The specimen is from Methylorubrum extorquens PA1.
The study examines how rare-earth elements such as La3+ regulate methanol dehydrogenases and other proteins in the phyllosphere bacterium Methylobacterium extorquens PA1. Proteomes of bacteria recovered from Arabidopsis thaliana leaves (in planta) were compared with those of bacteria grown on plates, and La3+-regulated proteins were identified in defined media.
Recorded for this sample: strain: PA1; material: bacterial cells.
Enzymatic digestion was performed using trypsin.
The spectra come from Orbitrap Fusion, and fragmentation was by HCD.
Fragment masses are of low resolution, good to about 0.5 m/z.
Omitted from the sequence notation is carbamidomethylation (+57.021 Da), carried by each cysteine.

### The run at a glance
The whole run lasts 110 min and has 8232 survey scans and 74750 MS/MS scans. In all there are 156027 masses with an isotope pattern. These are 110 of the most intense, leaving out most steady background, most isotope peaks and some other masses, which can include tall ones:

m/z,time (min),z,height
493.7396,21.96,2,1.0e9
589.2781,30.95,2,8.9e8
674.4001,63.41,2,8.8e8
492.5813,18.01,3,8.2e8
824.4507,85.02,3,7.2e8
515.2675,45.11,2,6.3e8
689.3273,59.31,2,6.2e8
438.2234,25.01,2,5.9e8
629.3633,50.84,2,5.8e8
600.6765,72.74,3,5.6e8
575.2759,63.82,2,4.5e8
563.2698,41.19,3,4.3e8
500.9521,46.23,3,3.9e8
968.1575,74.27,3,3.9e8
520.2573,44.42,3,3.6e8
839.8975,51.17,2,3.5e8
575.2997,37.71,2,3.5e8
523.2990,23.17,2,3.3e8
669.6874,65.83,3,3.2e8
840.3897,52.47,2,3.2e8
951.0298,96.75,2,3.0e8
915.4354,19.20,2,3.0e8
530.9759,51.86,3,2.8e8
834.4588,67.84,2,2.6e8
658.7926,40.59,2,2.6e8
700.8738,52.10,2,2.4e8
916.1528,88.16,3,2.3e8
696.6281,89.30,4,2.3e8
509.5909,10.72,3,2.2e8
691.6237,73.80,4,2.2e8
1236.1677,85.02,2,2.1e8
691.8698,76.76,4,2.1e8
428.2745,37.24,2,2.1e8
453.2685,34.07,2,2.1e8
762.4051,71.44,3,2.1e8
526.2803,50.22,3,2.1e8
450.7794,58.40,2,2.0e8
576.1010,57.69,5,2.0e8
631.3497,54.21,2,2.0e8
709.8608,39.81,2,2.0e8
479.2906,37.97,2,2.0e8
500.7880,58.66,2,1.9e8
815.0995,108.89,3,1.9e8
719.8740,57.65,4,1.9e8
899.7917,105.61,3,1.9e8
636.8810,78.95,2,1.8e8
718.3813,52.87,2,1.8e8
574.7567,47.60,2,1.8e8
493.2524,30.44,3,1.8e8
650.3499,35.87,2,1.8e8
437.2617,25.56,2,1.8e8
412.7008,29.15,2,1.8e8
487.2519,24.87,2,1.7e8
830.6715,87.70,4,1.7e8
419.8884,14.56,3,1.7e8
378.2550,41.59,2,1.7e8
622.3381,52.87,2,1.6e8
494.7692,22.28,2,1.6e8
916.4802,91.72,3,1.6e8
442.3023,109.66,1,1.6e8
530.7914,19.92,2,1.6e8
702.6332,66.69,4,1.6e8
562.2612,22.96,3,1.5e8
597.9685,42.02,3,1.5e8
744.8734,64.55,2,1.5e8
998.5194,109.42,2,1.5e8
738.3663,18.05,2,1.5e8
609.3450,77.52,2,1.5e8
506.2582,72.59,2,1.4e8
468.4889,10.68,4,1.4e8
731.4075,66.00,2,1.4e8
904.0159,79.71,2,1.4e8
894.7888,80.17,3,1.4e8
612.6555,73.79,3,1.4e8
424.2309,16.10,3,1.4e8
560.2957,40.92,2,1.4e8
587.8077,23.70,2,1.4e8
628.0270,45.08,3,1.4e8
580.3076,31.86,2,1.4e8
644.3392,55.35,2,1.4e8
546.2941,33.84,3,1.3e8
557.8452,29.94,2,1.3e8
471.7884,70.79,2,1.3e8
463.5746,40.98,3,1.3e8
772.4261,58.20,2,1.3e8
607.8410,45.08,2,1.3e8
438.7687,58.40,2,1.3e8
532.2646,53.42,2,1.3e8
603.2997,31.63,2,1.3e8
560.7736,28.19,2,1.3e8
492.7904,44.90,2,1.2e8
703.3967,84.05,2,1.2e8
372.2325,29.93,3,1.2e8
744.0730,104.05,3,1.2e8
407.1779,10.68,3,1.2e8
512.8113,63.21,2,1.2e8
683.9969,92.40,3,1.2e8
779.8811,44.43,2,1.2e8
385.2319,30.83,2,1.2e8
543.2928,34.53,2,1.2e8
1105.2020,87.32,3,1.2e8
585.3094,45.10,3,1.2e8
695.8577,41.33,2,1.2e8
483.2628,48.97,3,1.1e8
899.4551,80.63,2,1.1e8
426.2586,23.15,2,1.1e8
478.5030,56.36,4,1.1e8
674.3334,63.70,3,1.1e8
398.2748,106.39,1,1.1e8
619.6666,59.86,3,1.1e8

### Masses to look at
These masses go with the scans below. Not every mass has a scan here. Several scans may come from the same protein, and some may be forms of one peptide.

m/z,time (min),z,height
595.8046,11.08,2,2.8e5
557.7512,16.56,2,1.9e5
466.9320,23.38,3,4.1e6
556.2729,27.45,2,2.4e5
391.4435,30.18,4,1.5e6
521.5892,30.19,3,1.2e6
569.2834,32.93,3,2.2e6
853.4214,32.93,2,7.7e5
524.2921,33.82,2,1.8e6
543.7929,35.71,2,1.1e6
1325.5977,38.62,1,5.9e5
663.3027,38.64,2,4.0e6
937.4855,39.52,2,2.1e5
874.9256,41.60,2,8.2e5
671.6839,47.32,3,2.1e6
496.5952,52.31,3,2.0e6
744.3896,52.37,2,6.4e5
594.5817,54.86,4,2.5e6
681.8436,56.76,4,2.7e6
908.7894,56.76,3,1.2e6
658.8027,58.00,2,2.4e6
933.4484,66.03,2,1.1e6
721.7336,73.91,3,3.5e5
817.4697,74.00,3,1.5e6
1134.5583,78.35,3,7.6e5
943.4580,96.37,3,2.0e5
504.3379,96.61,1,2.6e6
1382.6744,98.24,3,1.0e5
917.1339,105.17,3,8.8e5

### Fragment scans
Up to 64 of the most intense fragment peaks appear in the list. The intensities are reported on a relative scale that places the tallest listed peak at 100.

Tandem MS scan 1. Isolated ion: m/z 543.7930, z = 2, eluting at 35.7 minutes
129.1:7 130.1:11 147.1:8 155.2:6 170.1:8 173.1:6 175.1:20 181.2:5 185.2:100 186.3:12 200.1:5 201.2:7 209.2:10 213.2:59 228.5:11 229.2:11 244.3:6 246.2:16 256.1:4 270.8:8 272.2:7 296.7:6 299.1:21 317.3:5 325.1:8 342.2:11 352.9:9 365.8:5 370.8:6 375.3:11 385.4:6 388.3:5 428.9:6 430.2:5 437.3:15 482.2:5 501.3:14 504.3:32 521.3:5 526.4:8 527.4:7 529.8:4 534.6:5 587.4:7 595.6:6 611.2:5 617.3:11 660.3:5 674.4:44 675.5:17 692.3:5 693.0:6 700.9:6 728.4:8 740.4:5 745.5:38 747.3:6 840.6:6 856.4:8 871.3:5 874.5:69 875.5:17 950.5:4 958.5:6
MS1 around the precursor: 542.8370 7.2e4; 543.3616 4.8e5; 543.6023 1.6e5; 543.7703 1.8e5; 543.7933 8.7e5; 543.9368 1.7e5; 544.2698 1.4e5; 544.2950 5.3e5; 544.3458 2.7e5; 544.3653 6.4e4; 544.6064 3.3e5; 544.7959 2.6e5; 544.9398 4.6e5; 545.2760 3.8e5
What each peak is: 185.2 a2+, 874.5 y8+, 213.2 b2+, 674.4 y6+, 745.5 y7+, 504.3 y4+, 175.1 y1+, 875.5 y8+ isotope, 675.5 y6+ isotope, 246.2 y2+, 342.2 b3+, 229.2 y2-NH3+, 375.3 y3+, 617.3 y5+, 856.4 y8-H2O+, 728.4 y7-NH3+, 385.4 a4+
Suggested sequence: LVEAGLEEAR, probability 99%

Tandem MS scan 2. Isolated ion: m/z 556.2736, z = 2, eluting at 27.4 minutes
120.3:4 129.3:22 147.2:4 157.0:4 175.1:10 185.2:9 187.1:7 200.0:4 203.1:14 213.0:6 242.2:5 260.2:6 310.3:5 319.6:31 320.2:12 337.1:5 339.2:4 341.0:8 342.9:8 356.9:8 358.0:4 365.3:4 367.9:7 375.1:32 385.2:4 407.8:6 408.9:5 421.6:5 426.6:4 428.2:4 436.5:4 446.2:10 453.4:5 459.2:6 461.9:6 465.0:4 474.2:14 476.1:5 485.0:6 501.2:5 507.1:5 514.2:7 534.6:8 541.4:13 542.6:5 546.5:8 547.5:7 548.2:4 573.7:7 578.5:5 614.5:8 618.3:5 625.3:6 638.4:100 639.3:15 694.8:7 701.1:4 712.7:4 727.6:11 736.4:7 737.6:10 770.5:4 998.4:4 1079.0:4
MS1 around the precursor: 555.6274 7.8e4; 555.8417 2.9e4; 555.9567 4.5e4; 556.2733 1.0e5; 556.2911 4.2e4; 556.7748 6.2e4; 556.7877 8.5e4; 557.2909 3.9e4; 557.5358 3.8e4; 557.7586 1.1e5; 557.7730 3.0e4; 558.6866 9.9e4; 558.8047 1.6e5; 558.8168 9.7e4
What each peak is: 638.4 y6+, 375.1 b4+, 319.6 y6++, 639.3 y6+ isotope, 474.2 b5+, 203.1 b2+, 541.4 y5+, 446.2 a5+ or y9-H2O++, 175.1 y1+ or a2+, 737.6 y7+, 185.2 b2-H2O+, 260.2 b3+, 242.2 b3-H2O+
Suggested sequence: DSGDVPPTPAR, probability 99%

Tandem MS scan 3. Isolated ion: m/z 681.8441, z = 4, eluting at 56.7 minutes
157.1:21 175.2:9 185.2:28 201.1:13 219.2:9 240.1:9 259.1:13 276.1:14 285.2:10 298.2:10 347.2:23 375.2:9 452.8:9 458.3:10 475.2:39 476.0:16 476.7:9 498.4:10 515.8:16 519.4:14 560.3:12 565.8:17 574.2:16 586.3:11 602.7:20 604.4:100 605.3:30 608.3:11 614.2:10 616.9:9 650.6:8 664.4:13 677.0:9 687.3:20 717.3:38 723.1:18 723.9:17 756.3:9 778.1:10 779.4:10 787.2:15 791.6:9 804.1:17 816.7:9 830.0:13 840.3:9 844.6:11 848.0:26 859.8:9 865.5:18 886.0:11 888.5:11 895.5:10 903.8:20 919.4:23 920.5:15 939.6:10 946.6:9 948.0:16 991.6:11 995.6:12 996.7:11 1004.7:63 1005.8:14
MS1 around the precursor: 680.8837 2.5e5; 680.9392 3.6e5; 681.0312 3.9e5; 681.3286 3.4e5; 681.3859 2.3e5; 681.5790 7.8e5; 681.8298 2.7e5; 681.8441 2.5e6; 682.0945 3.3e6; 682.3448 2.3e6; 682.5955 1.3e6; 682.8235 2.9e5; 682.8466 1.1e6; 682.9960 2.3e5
What each peak is: 604.4 y5+, 1004.7 b19++, 475.2 y4+, 717.3 y6+, 605.3 y5+ isotope, 185.2 b2+, 919.4 y8+, 347.2 y3+, 157.1 a2+ or y1-H2O+, 687.3 b6+, 804.1 b15++, 574.2 b5+, 920.5 y8+ isotope, 276.1 y2+, 259.1 y2-NH3+, 995.6 b19-H2O++, 586.3 y5-H2O+, 175.2 y1+
Suggested sequence: IAEEMIFGKDKVTSGAQSDIEQATR, probability 99%

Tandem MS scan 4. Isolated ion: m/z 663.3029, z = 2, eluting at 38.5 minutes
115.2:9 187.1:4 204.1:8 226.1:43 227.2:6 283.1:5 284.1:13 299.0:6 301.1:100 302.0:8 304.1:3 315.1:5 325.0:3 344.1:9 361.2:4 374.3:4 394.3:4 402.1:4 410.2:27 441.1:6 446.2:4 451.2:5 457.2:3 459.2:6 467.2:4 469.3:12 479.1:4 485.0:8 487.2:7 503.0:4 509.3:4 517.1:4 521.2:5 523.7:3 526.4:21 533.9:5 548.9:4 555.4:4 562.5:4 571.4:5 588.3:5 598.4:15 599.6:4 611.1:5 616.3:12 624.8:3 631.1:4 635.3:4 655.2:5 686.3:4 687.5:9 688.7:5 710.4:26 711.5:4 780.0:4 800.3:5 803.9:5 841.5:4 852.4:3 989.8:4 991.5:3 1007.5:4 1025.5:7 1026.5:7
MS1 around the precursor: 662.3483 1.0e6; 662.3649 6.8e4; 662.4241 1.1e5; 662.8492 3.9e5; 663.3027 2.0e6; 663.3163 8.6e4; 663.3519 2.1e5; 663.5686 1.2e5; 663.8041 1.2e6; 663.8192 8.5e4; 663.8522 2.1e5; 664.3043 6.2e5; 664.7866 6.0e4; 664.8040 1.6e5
What each peak is: 301.1 y3+, 710.4 y7+, 526.4 y5+, 284.1 y3-NH3+, 469.3 b6-H2O+, 616.3 b7+, 204.1 y2+, 1025.5 b11+, 487.2 b6+, 459.2 a6+, 800.3 b9+, 588.3 a7+, 1007.5 b11-H2O+, 509.3 y5-NH3+, 187.1 y2-NH3+, 374.3 b5+, 711.5 y7+ isotope, 991.5 y10-H2O+
Suggested sequence: GSDGGLEPSPQPQG, probability 90%

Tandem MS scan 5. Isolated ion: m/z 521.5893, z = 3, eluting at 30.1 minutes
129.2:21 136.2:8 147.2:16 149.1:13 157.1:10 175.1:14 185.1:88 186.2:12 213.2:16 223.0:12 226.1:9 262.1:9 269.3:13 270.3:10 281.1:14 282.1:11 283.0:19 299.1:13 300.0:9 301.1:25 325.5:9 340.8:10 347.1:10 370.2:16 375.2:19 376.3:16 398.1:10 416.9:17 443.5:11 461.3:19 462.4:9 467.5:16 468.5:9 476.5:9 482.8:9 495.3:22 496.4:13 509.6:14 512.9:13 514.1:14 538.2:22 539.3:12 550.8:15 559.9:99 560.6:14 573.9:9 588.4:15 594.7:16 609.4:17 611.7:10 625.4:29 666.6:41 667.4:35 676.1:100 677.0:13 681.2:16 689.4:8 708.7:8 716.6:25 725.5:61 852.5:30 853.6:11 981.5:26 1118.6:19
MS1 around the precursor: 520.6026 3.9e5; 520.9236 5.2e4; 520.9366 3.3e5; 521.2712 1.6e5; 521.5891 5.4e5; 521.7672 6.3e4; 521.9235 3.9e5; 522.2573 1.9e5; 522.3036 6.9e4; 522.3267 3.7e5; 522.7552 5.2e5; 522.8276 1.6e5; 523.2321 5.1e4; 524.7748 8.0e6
What each peak is: 676.1 y11++, 559.9 y9++, 185.1 a2+, 725.5 y12++, 852.5 y7+, 625.4 y10++, 981.5 y8+, 129.2 y1-H2O+, 1118.6 y9+, 461.3 y4+, 147.2 y1+, 213.2 b2+, 853.6 y7+ isotope, 262.1 y2+
Suggested sequence: IVTMHEFEDAKDK, probability 99%

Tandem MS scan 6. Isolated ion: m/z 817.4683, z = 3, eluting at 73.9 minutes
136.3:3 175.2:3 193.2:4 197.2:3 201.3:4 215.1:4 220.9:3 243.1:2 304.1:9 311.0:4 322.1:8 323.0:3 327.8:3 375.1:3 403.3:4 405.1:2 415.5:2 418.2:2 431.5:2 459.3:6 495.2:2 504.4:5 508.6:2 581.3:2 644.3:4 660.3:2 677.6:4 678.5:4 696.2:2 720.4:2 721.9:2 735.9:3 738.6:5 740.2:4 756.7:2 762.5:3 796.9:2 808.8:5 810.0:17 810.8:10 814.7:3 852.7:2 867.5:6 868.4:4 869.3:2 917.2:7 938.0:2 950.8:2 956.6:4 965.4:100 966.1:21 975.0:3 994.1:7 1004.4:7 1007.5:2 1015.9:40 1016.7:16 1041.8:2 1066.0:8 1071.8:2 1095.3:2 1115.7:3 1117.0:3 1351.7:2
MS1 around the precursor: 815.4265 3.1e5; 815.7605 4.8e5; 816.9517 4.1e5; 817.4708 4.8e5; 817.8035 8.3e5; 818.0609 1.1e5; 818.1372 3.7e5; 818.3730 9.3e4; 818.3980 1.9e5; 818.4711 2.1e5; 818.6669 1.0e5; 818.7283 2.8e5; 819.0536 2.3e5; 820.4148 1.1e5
What each peak is: 965.4 y19++, 1015.9 y20++, 810.0 y16++, 304.1 b3-H2O+, 322.1 b3+, 193.2 a2+, 403.3 b4-H2O+, 1115.7 y22++, 175.2 y1+, 1351.7 y13+
Suggested sequence: GYTVTPVNPGLAGQTLLGRPVIAR, probability 90%

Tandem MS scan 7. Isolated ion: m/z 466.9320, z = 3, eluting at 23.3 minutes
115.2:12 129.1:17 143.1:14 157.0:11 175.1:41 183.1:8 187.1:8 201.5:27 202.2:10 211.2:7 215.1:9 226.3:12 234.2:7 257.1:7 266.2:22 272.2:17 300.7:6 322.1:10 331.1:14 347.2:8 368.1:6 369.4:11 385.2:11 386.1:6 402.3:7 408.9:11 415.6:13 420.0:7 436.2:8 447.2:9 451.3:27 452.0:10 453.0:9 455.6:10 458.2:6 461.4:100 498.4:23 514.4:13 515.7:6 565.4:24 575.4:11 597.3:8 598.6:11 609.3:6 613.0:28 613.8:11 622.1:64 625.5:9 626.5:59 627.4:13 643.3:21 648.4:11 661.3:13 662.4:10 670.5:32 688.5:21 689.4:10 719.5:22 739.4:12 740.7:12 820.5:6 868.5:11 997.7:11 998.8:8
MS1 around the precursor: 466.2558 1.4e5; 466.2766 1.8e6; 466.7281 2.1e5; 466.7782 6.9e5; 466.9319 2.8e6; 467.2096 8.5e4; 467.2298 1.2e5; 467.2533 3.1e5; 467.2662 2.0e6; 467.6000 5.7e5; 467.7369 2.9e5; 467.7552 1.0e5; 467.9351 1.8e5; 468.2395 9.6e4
What each peak is: 622.1 y11++, 626.5 b6+, 175.1 y1+, 613.0 b11++ or y11-H2O++, 451.3 y8++, 565.4 y10++, 498.4 b4+, 266.2 y4++, 643.3 y5-NH3+, 129.1 a1+, 331.1 y2+, 627.4 b6+ isotope, 415.6 y7++, 739.4 b7+, 868.5 b8+, 369.4 b3+, 385.2 y3-NH3+, 157.0 y1-H2O+, 402.3 y3+, 609.3 b6-NH3+, 515.7 y9++
Suggested sequence: RLVEAGLEEARR, probability 99%

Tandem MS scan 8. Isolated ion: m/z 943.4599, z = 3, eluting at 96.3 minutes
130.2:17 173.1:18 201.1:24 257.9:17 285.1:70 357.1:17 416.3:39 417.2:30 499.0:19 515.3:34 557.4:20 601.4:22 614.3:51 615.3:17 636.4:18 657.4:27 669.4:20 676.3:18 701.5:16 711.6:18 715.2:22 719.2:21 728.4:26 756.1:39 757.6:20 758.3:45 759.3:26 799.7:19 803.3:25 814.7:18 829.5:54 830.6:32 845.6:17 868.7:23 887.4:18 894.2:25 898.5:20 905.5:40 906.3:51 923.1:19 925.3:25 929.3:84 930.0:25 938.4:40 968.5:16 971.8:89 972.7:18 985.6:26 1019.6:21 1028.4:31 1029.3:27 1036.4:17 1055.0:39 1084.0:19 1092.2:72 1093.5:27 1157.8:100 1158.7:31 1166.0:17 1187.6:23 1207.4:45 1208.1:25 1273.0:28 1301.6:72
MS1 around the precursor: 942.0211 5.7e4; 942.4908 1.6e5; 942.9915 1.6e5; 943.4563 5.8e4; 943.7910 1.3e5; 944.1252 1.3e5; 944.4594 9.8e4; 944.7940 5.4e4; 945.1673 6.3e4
What each peak is: 1157.8 y19++, 971.8 y16++, 1092.2 y18++, 285.1 b3+, 1207.4 y20++, 905.5 y23+++, 416.3 b4+, 515.3 b5+, 1028.4 y17++, 1273.0 y21++, 985.6 y8+, 728.4 y18+++, 898.5 y7+, 923.1 y15++, 887.4 b8+, 968.5 y8-NH3+
Suggested sequence: (+43.01)-ALGMVMQLPERDKLSMSFEQMTSR, probability 35%

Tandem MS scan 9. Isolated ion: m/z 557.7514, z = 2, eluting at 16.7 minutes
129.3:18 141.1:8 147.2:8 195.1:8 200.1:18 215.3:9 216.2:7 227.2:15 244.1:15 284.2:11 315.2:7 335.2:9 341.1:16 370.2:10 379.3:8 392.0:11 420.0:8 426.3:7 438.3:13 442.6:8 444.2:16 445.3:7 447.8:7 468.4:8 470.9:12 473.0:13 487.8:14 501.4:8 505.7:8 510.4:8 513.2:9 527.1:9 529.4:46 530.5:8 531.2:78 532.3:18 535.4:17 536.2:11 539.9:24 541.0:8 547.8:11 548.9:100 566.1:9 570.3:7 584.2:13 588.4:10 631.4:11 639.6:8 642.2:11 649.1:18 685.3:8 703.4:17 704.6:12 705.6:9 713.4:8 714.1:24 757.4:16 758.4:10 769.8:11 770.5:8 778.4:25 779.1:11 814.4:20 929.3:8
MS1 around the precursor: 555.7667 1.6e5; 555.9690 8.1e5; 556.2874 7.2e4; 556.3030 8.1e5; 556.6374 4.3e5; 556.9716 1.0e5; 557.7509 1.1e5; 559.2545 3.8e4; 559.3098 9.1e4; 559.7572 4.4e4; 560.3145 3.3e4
What each peak is: 548.9 prec-H2O++, 531.2 y4+, 814.4 y7+, 532.3 y4+ isotope, 341.1 b4-NH3+, 757.4 y6+, 584.2 b6+, 284.2 b3-NH3+, 758.4 y6+ isotope, 335.2 y2+, 513.2 y4-H2O+, 379.3 y6++, 929.3 y8+
Suggested sequence: QGDGPEPVCR, probability 99%

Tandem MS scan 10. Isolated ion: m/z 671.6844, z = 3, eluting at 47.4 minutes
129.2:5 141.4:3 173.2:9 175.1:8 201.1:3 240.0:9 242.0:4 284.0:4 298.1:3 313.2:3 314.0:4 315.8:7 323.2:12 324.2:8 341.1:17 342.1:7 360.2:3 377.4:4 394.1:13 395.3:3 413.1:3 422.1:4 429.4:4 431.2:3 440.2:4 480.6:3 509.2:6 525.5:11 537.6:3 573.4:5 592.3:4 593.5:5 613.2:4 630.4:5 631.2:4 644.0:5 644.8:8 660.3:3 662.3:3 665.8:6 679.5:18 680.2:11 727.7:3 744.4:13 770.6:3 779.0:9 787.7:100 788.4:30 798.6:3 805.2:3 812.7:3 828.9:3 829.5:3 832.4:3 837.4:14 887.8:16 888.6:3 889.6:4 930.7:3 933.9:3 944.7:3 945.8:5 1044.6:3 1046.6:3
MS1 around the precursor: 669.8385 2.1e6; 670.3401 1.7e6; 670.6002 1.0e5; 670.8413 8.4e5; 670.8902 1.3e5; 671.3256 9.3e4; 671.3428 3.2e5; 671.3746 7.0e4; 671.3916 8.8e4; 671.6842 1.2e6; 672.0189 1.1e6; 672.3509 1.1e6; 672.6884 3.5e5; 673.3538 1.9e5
What each peak is: 787.7 y14++, 679.5 y12++, 341.1 b3+, 887.8 y16++, 837.4 y15++, 744.4 y13++, 323.2 b3-H2O+, 525.5 y14+++, 240.0 b2+, 175.1 y1+, 509.2 b5-H2O+, 593.5 y10++, 644.0 y11++, 630.4 y5+, 422.1 b4-H2O+, 440.2 b4+
Suggested sequence: (-17.03)-QQTVSEATAQKIDAEVRR, probability 99%

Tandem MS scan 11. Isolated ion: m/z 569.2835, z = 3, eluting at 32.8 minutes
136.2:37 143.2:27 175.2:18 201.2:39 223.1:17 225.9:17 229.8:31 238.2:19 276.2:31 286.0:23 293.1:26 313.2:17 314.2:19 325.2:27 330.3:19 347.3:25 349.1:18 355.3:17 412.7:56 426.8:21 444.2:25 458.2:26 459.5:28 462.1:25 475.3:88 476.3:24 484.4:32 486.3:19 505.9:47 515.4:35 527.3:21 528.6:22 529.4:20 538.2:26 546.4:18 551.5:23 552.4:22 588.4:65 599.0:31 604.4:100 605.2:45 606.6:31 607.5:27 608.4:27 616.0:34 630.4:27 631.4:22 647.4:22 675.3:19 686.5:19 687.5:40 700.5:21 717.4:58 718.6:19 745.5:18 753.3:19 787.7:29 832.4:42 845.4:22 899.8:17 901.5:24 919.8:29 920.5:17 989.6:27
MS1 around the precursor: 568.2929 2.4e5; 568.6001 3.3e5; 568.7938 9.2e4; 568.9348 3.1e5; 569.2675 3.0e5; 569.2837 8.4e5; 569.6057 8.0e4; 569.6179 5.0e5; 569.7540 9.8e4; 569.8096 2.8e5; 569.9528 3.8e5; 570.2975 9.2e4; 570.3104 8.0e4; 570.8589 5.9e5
Compared with scan 3, the neutral mass is about 1018.52 Da lighter. Recurring here: scan 3's y1+, y2+, y3+, y4+, y5+ and y6+.
What each peak is: 604.4 y5+, 475.3 y4+, 588.4 y11++ or b6+, 717.4 y6+, 605.2 y5+ isotope, 832.4 y7+, 276.2 y2+, 989.6 b10+, 347.3 y3+, 901.5 y8-H2O+, 476.3 y4+ isotope, 486.3 b10-H2O++, 330.3 b7++ or y3-NH3+, 718.6 y6+ isotope, 238.2 y4++, 175.2 y1+
Suggested sequence: DKVTSGAQSDIEQATR, probability 99%

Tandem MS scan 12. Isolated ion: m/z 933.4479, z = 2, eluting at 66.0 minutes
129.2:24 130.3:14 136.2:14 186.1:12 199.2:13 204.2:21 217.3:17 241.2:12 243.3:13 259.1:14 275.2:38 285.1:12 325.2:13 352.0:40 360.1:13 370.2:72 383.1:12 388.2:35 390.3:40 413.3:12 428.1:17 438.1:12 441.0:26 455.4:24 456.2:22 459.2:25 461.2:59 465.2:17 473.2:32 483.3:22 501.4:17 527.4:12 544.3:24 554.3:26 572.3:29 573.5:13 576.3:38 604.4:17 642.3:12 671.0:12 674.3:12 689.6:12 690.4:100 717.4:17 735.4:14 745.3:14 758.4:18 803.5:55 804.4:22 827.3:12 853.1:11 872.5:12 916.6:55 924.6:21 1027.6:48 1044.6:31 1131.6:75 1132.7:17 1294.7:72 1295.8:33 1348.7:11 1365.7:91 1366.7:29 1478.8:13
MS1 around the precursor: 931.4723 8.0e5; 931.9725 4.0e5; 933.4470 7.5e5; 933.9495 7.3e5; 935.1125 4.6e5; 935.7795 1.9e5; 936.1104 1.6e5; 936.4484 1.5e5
What each peak is: 690.4 y7+, 1365.7 y13+, 1131.6 y11+, 1294.7 y12+, 370.2 b5-H2O+, 461.2 y5+, 916.6 y9+, 803.5 y8+, 390.3 y4+, 275.2 y3+, 576.3 y6+, 388.2 b5+, 1295.8 y12+ isotope, 1044.6 y10+, 572.3 b7+, 1366.7 y13+ isotope, 554.3 b7-H2O+, 129.2 y1-H2O+, 544.3 a7+, 483.3 b6-H2O+, 924.6 prec-H2O++, 204.2 y2+, 1132.7 y11+ isotope, 501.4 b6+, 717.4 b8-H2O+, 136.2 Y immonium, 735.4 b8+, 259.1 b4+, 573.5 b7+ isotope, 1478.8 y14+, 186.1 y2-H2O+, 241.2 b4-H2O+
Suggested sequence: GGGSEIAYSQLLNDADAGK, probability 99%

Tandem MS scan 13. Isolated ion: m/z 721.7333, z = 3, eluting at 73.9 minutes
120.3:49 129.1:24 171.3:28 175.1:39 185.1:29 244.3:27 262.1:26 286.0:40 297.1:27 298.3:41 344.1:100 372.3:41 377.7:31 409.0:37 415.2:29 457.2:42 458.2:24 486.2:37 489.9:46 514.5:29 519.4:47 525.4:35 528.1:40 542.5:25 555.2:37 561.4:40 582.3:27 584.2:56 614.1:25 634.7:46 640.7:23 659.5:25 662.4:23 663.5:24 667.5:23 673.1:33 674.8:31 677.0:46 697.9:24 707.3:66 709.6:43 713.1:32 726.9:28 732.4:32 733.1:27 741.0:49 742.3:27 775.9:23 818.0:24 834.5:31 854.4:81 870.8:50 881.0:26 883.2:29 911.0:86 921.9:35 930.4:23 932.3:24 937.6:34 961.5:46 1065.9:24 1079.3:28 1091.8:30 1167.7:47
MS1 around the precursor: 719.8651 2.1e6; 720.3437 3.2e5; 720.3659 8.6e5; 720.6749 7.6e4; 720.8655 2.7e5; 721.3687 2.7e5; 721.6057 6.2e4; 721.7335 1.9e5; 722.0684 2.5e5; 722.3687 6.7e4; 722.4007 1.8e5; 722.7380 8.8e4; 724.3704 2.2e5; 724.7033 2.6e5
What each peak is: 344.1 b4+, 911.0 y17++, 854.4 y16++, 584.2 y11++, 741.0 y14++, 457.2 b5+, 175.1 y1+, 614.1 b12++, 640.7 y12++
Suggested sequence: SGAQLLLSNITEVGQHGALVR, probability 90%

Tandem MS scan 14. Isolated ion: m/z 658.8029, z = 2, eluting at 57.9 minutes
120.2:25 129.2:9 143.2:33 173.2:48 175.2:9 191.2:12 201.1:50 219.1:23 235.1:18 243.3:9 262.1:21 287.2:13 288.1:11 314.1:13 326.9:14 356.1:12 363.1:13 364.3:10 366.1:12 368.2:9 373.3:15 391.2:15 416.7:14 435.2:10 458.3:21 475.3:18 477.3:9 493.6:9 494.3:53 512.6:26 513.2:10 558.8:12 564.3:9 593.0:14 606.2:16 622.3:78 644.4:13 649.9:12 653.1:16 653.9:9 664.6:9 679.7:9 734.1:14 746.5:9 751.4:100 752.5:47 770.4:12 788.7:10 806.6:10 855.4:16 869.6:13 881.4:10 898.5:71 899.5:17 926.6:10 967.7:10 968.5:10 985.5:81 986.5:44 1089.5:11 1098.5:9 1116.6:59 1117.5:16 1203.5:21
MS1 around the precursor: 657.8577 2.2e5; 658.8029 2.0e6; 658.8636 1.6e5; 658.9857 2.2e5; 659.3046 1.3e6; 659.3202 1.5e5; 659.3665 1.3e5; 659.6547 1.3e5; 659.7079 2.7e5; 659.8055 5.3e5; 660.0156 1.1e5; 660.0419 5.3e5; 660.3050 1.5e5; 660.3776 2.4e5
What each peak is: 751.4 y6+, 985.5 y8+, 622.3 y5+, 898.5 y7+, 1116.6 y9+, 494.3 y4+, 201.1 b2+, 173.2 a2+, 752.5 y6+ isotope, 986.5 y8+ isotope, 120.2 F immonium, 1203.5 y10+, 262.1 y2+, 899.5 y7+ isotope, 1117.5 y9+ isotope, 391.2 a4+, 314.1 b3-H2O+, 363.1 y3+, 649.9 prec-H2O++, 558.8 y9++, 881.4 y7-NH3+, 175.2 y1+, 1098.5 y9-H2O+
Suggested sequence: LSMSFEQMTSR, probability 99%

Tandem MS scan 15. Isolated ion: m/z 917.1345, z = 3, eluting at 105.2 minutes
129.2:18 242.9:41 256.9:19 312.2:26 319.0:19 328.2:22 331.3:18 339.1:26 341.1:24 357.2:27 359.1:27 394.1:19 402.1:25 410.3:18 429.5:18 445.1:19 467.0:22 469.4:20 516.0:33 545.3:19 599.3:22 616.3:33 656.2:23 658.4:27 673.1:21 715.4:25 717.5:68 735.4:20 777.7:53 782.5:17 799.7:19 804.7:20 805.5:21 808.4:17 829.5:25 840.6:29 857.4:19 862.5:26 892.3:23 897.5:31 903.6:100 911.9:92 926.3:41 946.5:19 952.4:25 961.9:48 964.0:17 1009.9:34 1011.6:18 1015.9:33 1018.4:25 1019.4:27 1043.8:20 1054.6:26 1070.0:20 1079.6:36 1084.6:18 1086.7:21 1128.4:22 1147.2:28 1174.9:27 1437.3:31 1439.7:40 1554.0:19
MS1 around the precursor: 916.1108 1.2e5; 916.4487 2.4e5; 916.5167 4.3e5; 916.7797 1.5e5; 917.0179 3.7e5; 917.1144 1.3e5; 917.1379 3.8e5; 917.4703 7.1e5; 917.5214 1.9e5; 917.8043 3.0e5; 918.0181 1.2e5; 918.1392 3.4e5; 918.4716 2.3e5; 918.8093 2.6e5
What each peak is: 717.5 y6+, 961.9 y17++, 926.3 y16++, 1439.7 y12+ or b13+, 616.3 a5+, 1174.9 y21++, 1018.4 y9+ or y18++, 715.4 b6+, 402.1 b3+, 656.2 b12++ or y11++, 599.3 b11++, 804.7 y7+, 545.3 y4+, 129.2 y1-H2O+, 1084.6 b10+
Suggested sequence: K(+43.01)DDLEALAQGLLEYETLSGDEIRK, probability 25% / (+43.01)-KDDLEALAQGLLEYETLSGDEIRK, probability 5%
Same sequence; the site is what is uncertain.

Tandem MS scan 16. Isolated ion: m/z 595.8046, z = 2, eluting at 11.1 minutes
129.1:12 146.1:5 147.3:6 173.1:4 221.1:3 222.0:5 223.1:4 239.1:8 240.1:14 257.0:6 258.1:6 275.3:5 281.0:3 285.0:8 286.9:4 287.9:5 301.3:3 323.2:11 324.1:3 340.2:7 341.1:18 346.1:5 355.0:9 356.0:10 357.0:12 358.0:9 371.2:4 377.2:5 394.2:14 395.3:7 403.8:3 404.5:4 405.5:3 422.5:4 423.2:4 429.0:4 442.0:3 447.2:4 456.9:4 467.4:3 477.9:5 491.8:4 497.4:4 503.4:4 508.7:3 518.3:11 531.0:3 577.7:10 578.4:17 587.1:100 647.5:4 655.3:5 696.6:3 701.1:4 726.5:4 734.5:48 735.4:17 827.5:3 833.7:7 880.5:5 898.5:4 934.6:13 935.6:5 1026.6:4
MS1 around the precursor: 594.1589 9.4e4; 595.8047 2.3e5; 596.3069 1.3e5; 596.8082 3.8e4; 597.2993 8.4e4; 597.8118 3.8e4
What each peak is: 587.1 prec-H2O++, 734.5 y7+, 341.1 b3-NH3+, 735.4 y7+ isotope, 240.1 b2-NH3+, 934.6 y9+, 129.1 y1-H2O+, 518.3 y5+, 239.1 b2-H2O+, 340.2 b3-H2O+, 147.3 y1+, 258.1 y2-NH3+, 346.1 y3+, 655.3 b6-H2O+, 935.6 y9+ isotope, 275.3 y2+, 647.5 y6+, 898.5 b9-H2O+, 726.5 b7-H2O+, 1026.6 b10-H2O+, 827.5 b8-H2O+
Suggested sequence: QQTVSEATAQK, probability 99%

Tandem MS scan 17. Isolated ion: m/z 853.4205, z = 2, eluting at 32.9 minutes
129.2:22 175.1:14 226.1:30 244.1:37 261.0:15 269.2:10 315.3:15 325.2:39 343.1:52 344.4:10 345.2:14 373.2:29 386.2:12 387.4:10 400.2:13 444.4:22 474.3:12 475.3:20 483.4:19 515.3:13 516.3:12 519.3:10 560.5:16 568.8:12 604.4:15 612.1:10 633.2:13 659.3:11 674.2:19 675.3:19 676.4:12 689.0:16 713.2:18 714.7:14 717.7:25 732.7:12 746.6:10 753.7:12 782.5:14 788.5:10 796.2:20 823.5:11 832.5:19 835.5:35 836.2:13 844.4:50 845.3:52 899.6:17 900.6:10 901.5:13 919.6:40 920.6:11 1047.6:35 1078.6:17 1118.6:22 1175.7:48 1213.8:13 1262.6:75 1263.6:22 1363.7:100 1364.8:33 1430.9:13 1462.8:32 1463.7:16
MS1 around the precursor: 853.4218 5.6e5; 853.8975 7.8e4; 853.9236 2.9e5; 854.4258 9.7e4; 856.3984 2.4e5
Same neutral mass as scan 11, in a different charge state and at about the same time. Recurring here: that scan's y1+, y4+, y5+ and y7+.
What each peak is: 1363.7 y13+, 1262.6 y12+, 844.4 prec-H2O++, 1175.7 y11+, 919.6 y8+, 325.2 b3-H2O+, 244.1 b2+, 1047.6 y9+, 1364.8 y13+ isotope, 1462.8 y14+, 226.1 b2-H2O+, 444.4 b4+, 1263.6 y12+ isotope, 1118.6 y10+, 796.2 y15++, 475.3 y4+, 832.5 y7+, 1463.7 y14+ isotope, 604.4 y5+, 315.3 a3+, 175.1 y1+, 1430.9 b14+, 901.5 y8-H2O+, 659.3 b7+, 920.6 y8+ isotope
Suggested sequence: DKVTSGAQSDIEQATR, probability 99%

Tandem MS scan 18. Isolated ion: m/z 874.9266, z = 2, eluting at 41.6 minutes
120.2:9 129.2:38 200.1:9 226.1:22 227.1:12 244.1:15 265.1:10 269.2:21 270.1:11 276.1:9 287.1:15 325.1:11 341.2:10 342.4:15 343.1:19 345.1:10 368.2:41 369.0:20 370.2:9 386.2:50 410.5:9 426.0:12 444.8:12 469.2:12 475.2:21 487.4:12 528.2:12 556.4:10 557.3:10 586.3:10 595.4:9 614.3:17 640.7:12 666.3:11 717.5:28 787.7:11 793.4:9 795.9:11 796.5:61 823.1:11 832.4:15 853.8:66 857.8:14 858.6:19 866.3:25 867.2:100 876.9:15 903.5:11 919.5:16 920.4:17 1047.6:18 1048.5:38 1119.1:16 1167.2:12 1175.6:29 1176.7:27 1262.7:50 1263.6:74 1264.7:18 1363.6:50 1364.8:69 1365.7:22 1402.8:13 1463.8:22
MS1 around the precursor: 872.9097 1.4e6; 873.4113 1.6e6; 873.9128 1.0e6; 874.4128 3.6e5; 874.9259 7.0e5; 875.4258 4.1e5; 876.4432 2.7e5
Relative to scan 11, this peptide measures about 43.01 Da heavier. Recurring here: scan 11's y2+, y4+, y6+ and y7+.
What each peak is: 386.2 b3+, 1262.7 y12+, 1363.6 y13+, 368.2 b3-H2O+, 1175.6 y11+, 717.5 y6+, 475.2 y4+, 269.2 b2-H2O+, 1047.6 y9+, 614.3 b6-NH3+, 919.5 y8+, 832.4 y7+, 287.1 b2+, 1402.8 b13+, 469.2 b4-H2O+, 487.4 b4+, 795.9 y15++, 586.3 y5-H2O+, 556.4 b5-H2O+, 276.1 y2+
Suggested sequence: (+43.01)-DKVTSGAQSDIEQATR, probability 85%

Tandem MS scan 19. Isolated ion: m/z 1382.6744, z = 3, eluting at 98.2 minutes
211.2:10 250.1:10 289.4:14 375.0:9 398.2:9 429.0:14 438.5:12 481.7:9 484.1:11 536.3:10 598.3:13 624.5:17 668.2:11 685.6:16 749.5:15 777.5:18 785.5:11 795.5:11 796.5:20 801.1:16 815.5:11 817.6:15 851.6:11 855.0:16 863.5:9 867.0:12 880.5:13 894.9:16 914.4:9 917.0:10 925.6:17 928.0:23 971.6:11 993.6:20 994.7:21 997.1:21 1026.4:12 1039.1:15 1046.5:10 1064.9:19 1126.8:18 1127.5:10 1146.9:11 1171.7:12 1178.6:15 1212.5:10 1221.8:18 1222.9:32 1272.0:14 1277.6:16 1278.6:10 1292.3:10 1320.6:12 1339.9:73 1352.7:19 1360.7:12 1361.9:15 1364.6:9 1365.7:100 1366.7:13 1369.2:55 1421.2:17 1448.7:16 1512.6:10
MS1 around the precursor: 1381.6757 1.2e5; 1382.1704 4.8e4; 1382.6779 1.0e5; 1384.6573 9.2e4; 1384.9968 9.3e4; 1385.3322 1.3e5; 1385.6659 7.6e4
What each peak is: nothing assigned
Suggested sequence: unknown

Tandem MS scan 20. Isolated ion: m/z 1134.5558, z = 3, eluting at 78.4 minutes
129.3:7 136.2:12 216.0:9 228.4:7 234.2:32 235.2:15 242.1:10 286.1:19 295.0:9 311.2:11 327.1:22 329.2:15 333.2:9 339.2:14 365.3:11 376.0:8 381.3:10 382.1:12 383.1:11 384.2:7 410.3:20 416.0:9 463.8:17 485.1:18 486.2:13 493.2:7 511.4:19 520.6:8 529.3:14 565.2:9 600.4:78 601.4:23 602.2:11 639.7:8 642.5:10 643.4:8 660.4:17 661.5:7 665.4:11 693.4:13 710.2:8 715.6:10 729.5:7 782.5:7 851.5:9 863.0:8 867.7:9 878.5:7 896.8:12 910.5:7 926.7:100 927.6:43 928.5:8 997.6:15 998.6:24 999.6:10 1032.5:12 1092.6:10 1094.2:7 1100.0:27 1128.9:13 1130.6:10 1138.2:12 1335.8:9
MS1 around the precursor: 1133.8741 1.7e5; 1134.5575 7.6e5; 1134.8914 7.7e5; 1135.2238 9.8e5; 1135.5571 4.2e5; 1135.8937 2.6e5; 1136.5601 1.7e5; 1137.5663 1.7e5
What each peak is: 926.7 y9+, 600.4 y6+, 927.6 y9+ isotope, 234.2 y2+, 601.4 y6+ isotope, 410.3 b4-H2O+, 511.4 b5-H2O+, 463.8 y9++, 329.2 b3+, 997.6 y10+, 529.3 b5+, 136.2 Y immonium, 311.2 b3-H2O+, 242.1 b2+, 715.6 y7+, 642.5 b6+, 333.2 y3+, 1094.2 y22++, 729.5 b7+, 129.3 y1-H2O+
Suggested sequence: IQSVTISGQDVSGTYVGGGNFSSYAPNDPGLVSK, probability 90%

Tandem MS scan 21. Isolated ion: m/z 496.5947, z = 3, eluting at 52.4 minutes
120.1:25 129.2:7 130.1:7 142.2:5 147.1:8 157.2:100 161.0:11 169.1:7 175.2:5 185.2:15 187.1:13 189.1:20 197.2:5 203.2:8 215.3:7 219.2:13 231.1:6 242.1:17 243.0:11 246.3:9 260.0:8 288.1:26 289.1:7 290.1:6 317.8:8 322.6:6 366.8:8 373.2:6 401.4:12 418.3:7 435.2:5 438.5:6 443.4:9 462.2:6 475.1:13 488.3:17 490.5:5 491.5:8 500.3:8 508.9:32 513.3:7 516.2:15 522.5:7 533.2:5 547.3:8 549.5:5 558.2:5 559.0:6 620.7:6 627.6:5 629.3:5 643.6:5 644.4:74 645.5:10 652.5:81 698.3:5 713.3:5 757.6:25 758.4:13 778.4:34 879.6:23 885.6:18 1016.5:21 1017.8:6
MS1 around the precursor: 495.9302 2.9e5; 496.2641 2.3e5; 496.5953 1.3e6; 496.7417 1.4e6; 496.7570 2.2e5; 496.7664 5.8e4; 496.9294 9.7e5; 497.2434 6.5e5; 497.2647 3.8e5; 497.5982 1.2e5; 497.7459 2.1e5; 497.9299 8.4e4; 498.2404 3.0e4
What each peak is: 157.2 a2+, 652.5 y11++, 644.4 y5+, 508.9 y8++, 757.6 y6+, 1016.5 y8+, 885.6 y7+, 242.1 b3+, 185.2 b2+, 758.4 y6+ isotope, 401.4 y3-NH3+, 645.5 y5+ isotope, 443.4 y7++, 547.3 y4+, 147.1 y1+, 130.1 y1-NH3+, 129.2 y1-H2O+, 418.3 y3+, 373.2 b4+
Suggested sequence: ALGMVMQLPERDK, probability 99%

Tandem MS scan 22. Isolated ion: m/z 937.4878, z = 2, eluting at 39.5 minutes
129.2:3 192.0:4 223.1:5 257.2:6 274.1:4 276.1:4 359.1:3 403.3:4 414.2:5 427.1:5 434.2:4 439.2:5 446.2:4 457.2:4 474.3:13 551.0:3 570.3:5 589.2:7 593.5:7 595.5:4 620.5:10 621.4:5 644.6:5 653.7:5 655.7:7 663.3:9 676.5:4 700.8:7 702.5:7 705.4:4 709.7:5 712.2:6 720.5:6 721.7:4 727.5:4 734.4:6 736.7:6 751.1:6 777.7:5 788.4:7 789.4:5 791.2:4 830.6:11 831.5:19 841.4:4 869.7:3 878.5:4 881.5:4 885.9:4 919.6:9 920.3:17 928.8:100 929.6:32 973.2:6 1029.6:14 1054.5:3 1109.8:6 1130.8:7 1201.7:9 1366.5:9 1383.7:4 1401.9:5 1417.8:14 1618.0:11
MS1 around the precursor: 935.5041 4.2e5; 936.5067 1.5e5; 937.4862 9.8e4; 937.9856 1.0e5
Relative to scan 16, this peptide measures about 683.37 Da heavier. Shifted by that mass: scan 16's y1+ to 830.6 (y7+ here), y3+ to 1029.6 (y9+ here), y5+ to 1201.7 (y11+ here), y7+ to 1417.8 (y13+ here), y9+ to 1618.0 (y15+ here).
What each peak is: 928.8 prec-H2O++, 1417.8 y13+, 1029.6 y9+, 474.3 y4+, 1618.0 y15+, 830.6 y7+, 1201.7 y11+, 702.5 y6+, 1130.8 y10+, 1383.7 b13-NH3+, 727.5 b7-NH3+, 403.3 y3+
Suggested sequence: QQTVSEATAQKIDAEVR, probability 99%

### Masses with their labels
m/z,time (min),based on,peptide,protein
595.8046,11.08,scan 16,QQTVSEATAQK,ftsH
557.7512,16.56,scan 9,QGDGPEPVCR,regS
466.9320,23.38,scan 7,RLVEAGLEEARR,ftsH
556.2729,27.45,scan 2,DSGDVPPTPAR,ftsH
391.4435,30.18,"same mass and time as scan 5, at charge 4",IVTMHEFEDAKDK,ftsH
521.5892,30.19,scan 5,IVTMHEFEDAKDK,ftsH
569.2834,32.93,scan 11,DKVTSGAQSDIEQATR,ftsH
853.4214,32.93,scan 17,DKVTSGAQSDIEQATR,ftsH
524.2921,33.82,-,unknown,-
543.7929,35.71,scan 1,LVEAGLEEAR,ftsH
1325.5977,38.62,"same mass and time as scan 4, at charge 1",GSDGGLEPSPQPQG,ftsH
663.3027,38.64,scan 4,GSDGGLEPSPQPQG,ftsH
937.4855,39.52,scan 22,QQTVSEATAQKIDAEVR,ftsH
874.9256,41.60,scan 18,(+43.01)-DKVTSGAQSDIEQATR,ftsH
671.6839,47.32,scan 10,(-17.03)-QQTVSEATAQKIDAEVRR,ftsH
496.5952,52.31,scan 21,ALGMVMQLPERDK,ftsH
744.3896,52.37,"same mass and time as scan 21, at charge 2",ALGMVMQLPERDK,ftsH
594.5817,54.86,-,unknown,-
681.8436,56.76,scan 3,IAEEMIFGKDKVTSGAQSDIEQATR,ftsH
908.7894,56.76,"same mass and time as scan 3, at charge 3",IAEEMIFGKDKVTSGAQSDIEQATR,ftsH
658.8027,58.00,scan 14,LSMSFEQMTSR,ftsH
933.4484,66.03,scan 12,GGGSEIAYSQLLNDADAGK,ftsH
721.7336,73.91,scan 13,SGAQLLLSNITEVGQHGALVR,regS
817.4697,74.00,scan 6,GYTVTPVNPGLAGQTLLGRPVIAR,CoA Binding Domain protein (A0A1S1P6M1)
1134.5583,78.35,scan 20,IQSVTISGQDVSGTYVGGGNFSSYAPNDPGLVSK,ftsH
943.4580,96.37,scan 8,(+43.01)-ALGMVMQLPERDKLSMSFEQMTSR (only a guess),"ftsH, if the peptide is right"
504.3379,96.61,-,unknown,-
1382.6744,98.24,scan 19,unknown,-
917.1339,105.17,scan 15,K(+43.01)DDLEALAQGLLEYETLSGDEIRK (only a guess),"ftsH, if the peptide is right"

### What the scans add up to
- Scans 1, 2, 3, 4, 5, 7, 10, 11, 12, 14, 16, 17, 18, 20, 21 and 22: 14 peptides of ATP-dependent zinc metalloprotease FtsH (ftsH, A0A1S1P8X0, Methylorubrum extorquens). These scans cover residues 32-84, 383-395, 446-469, 478-502, 538-566, 605-615 and 629-642 of its 642 residues. Scans 8 and 15 may belong here too.
- Scans 9 and 13: 2 peptides of histidine kinase (regS, A0A2N9AYB3, Methylorubrum extorquens). These scans cover residues 310-319 and 410-430 of its 464 residues.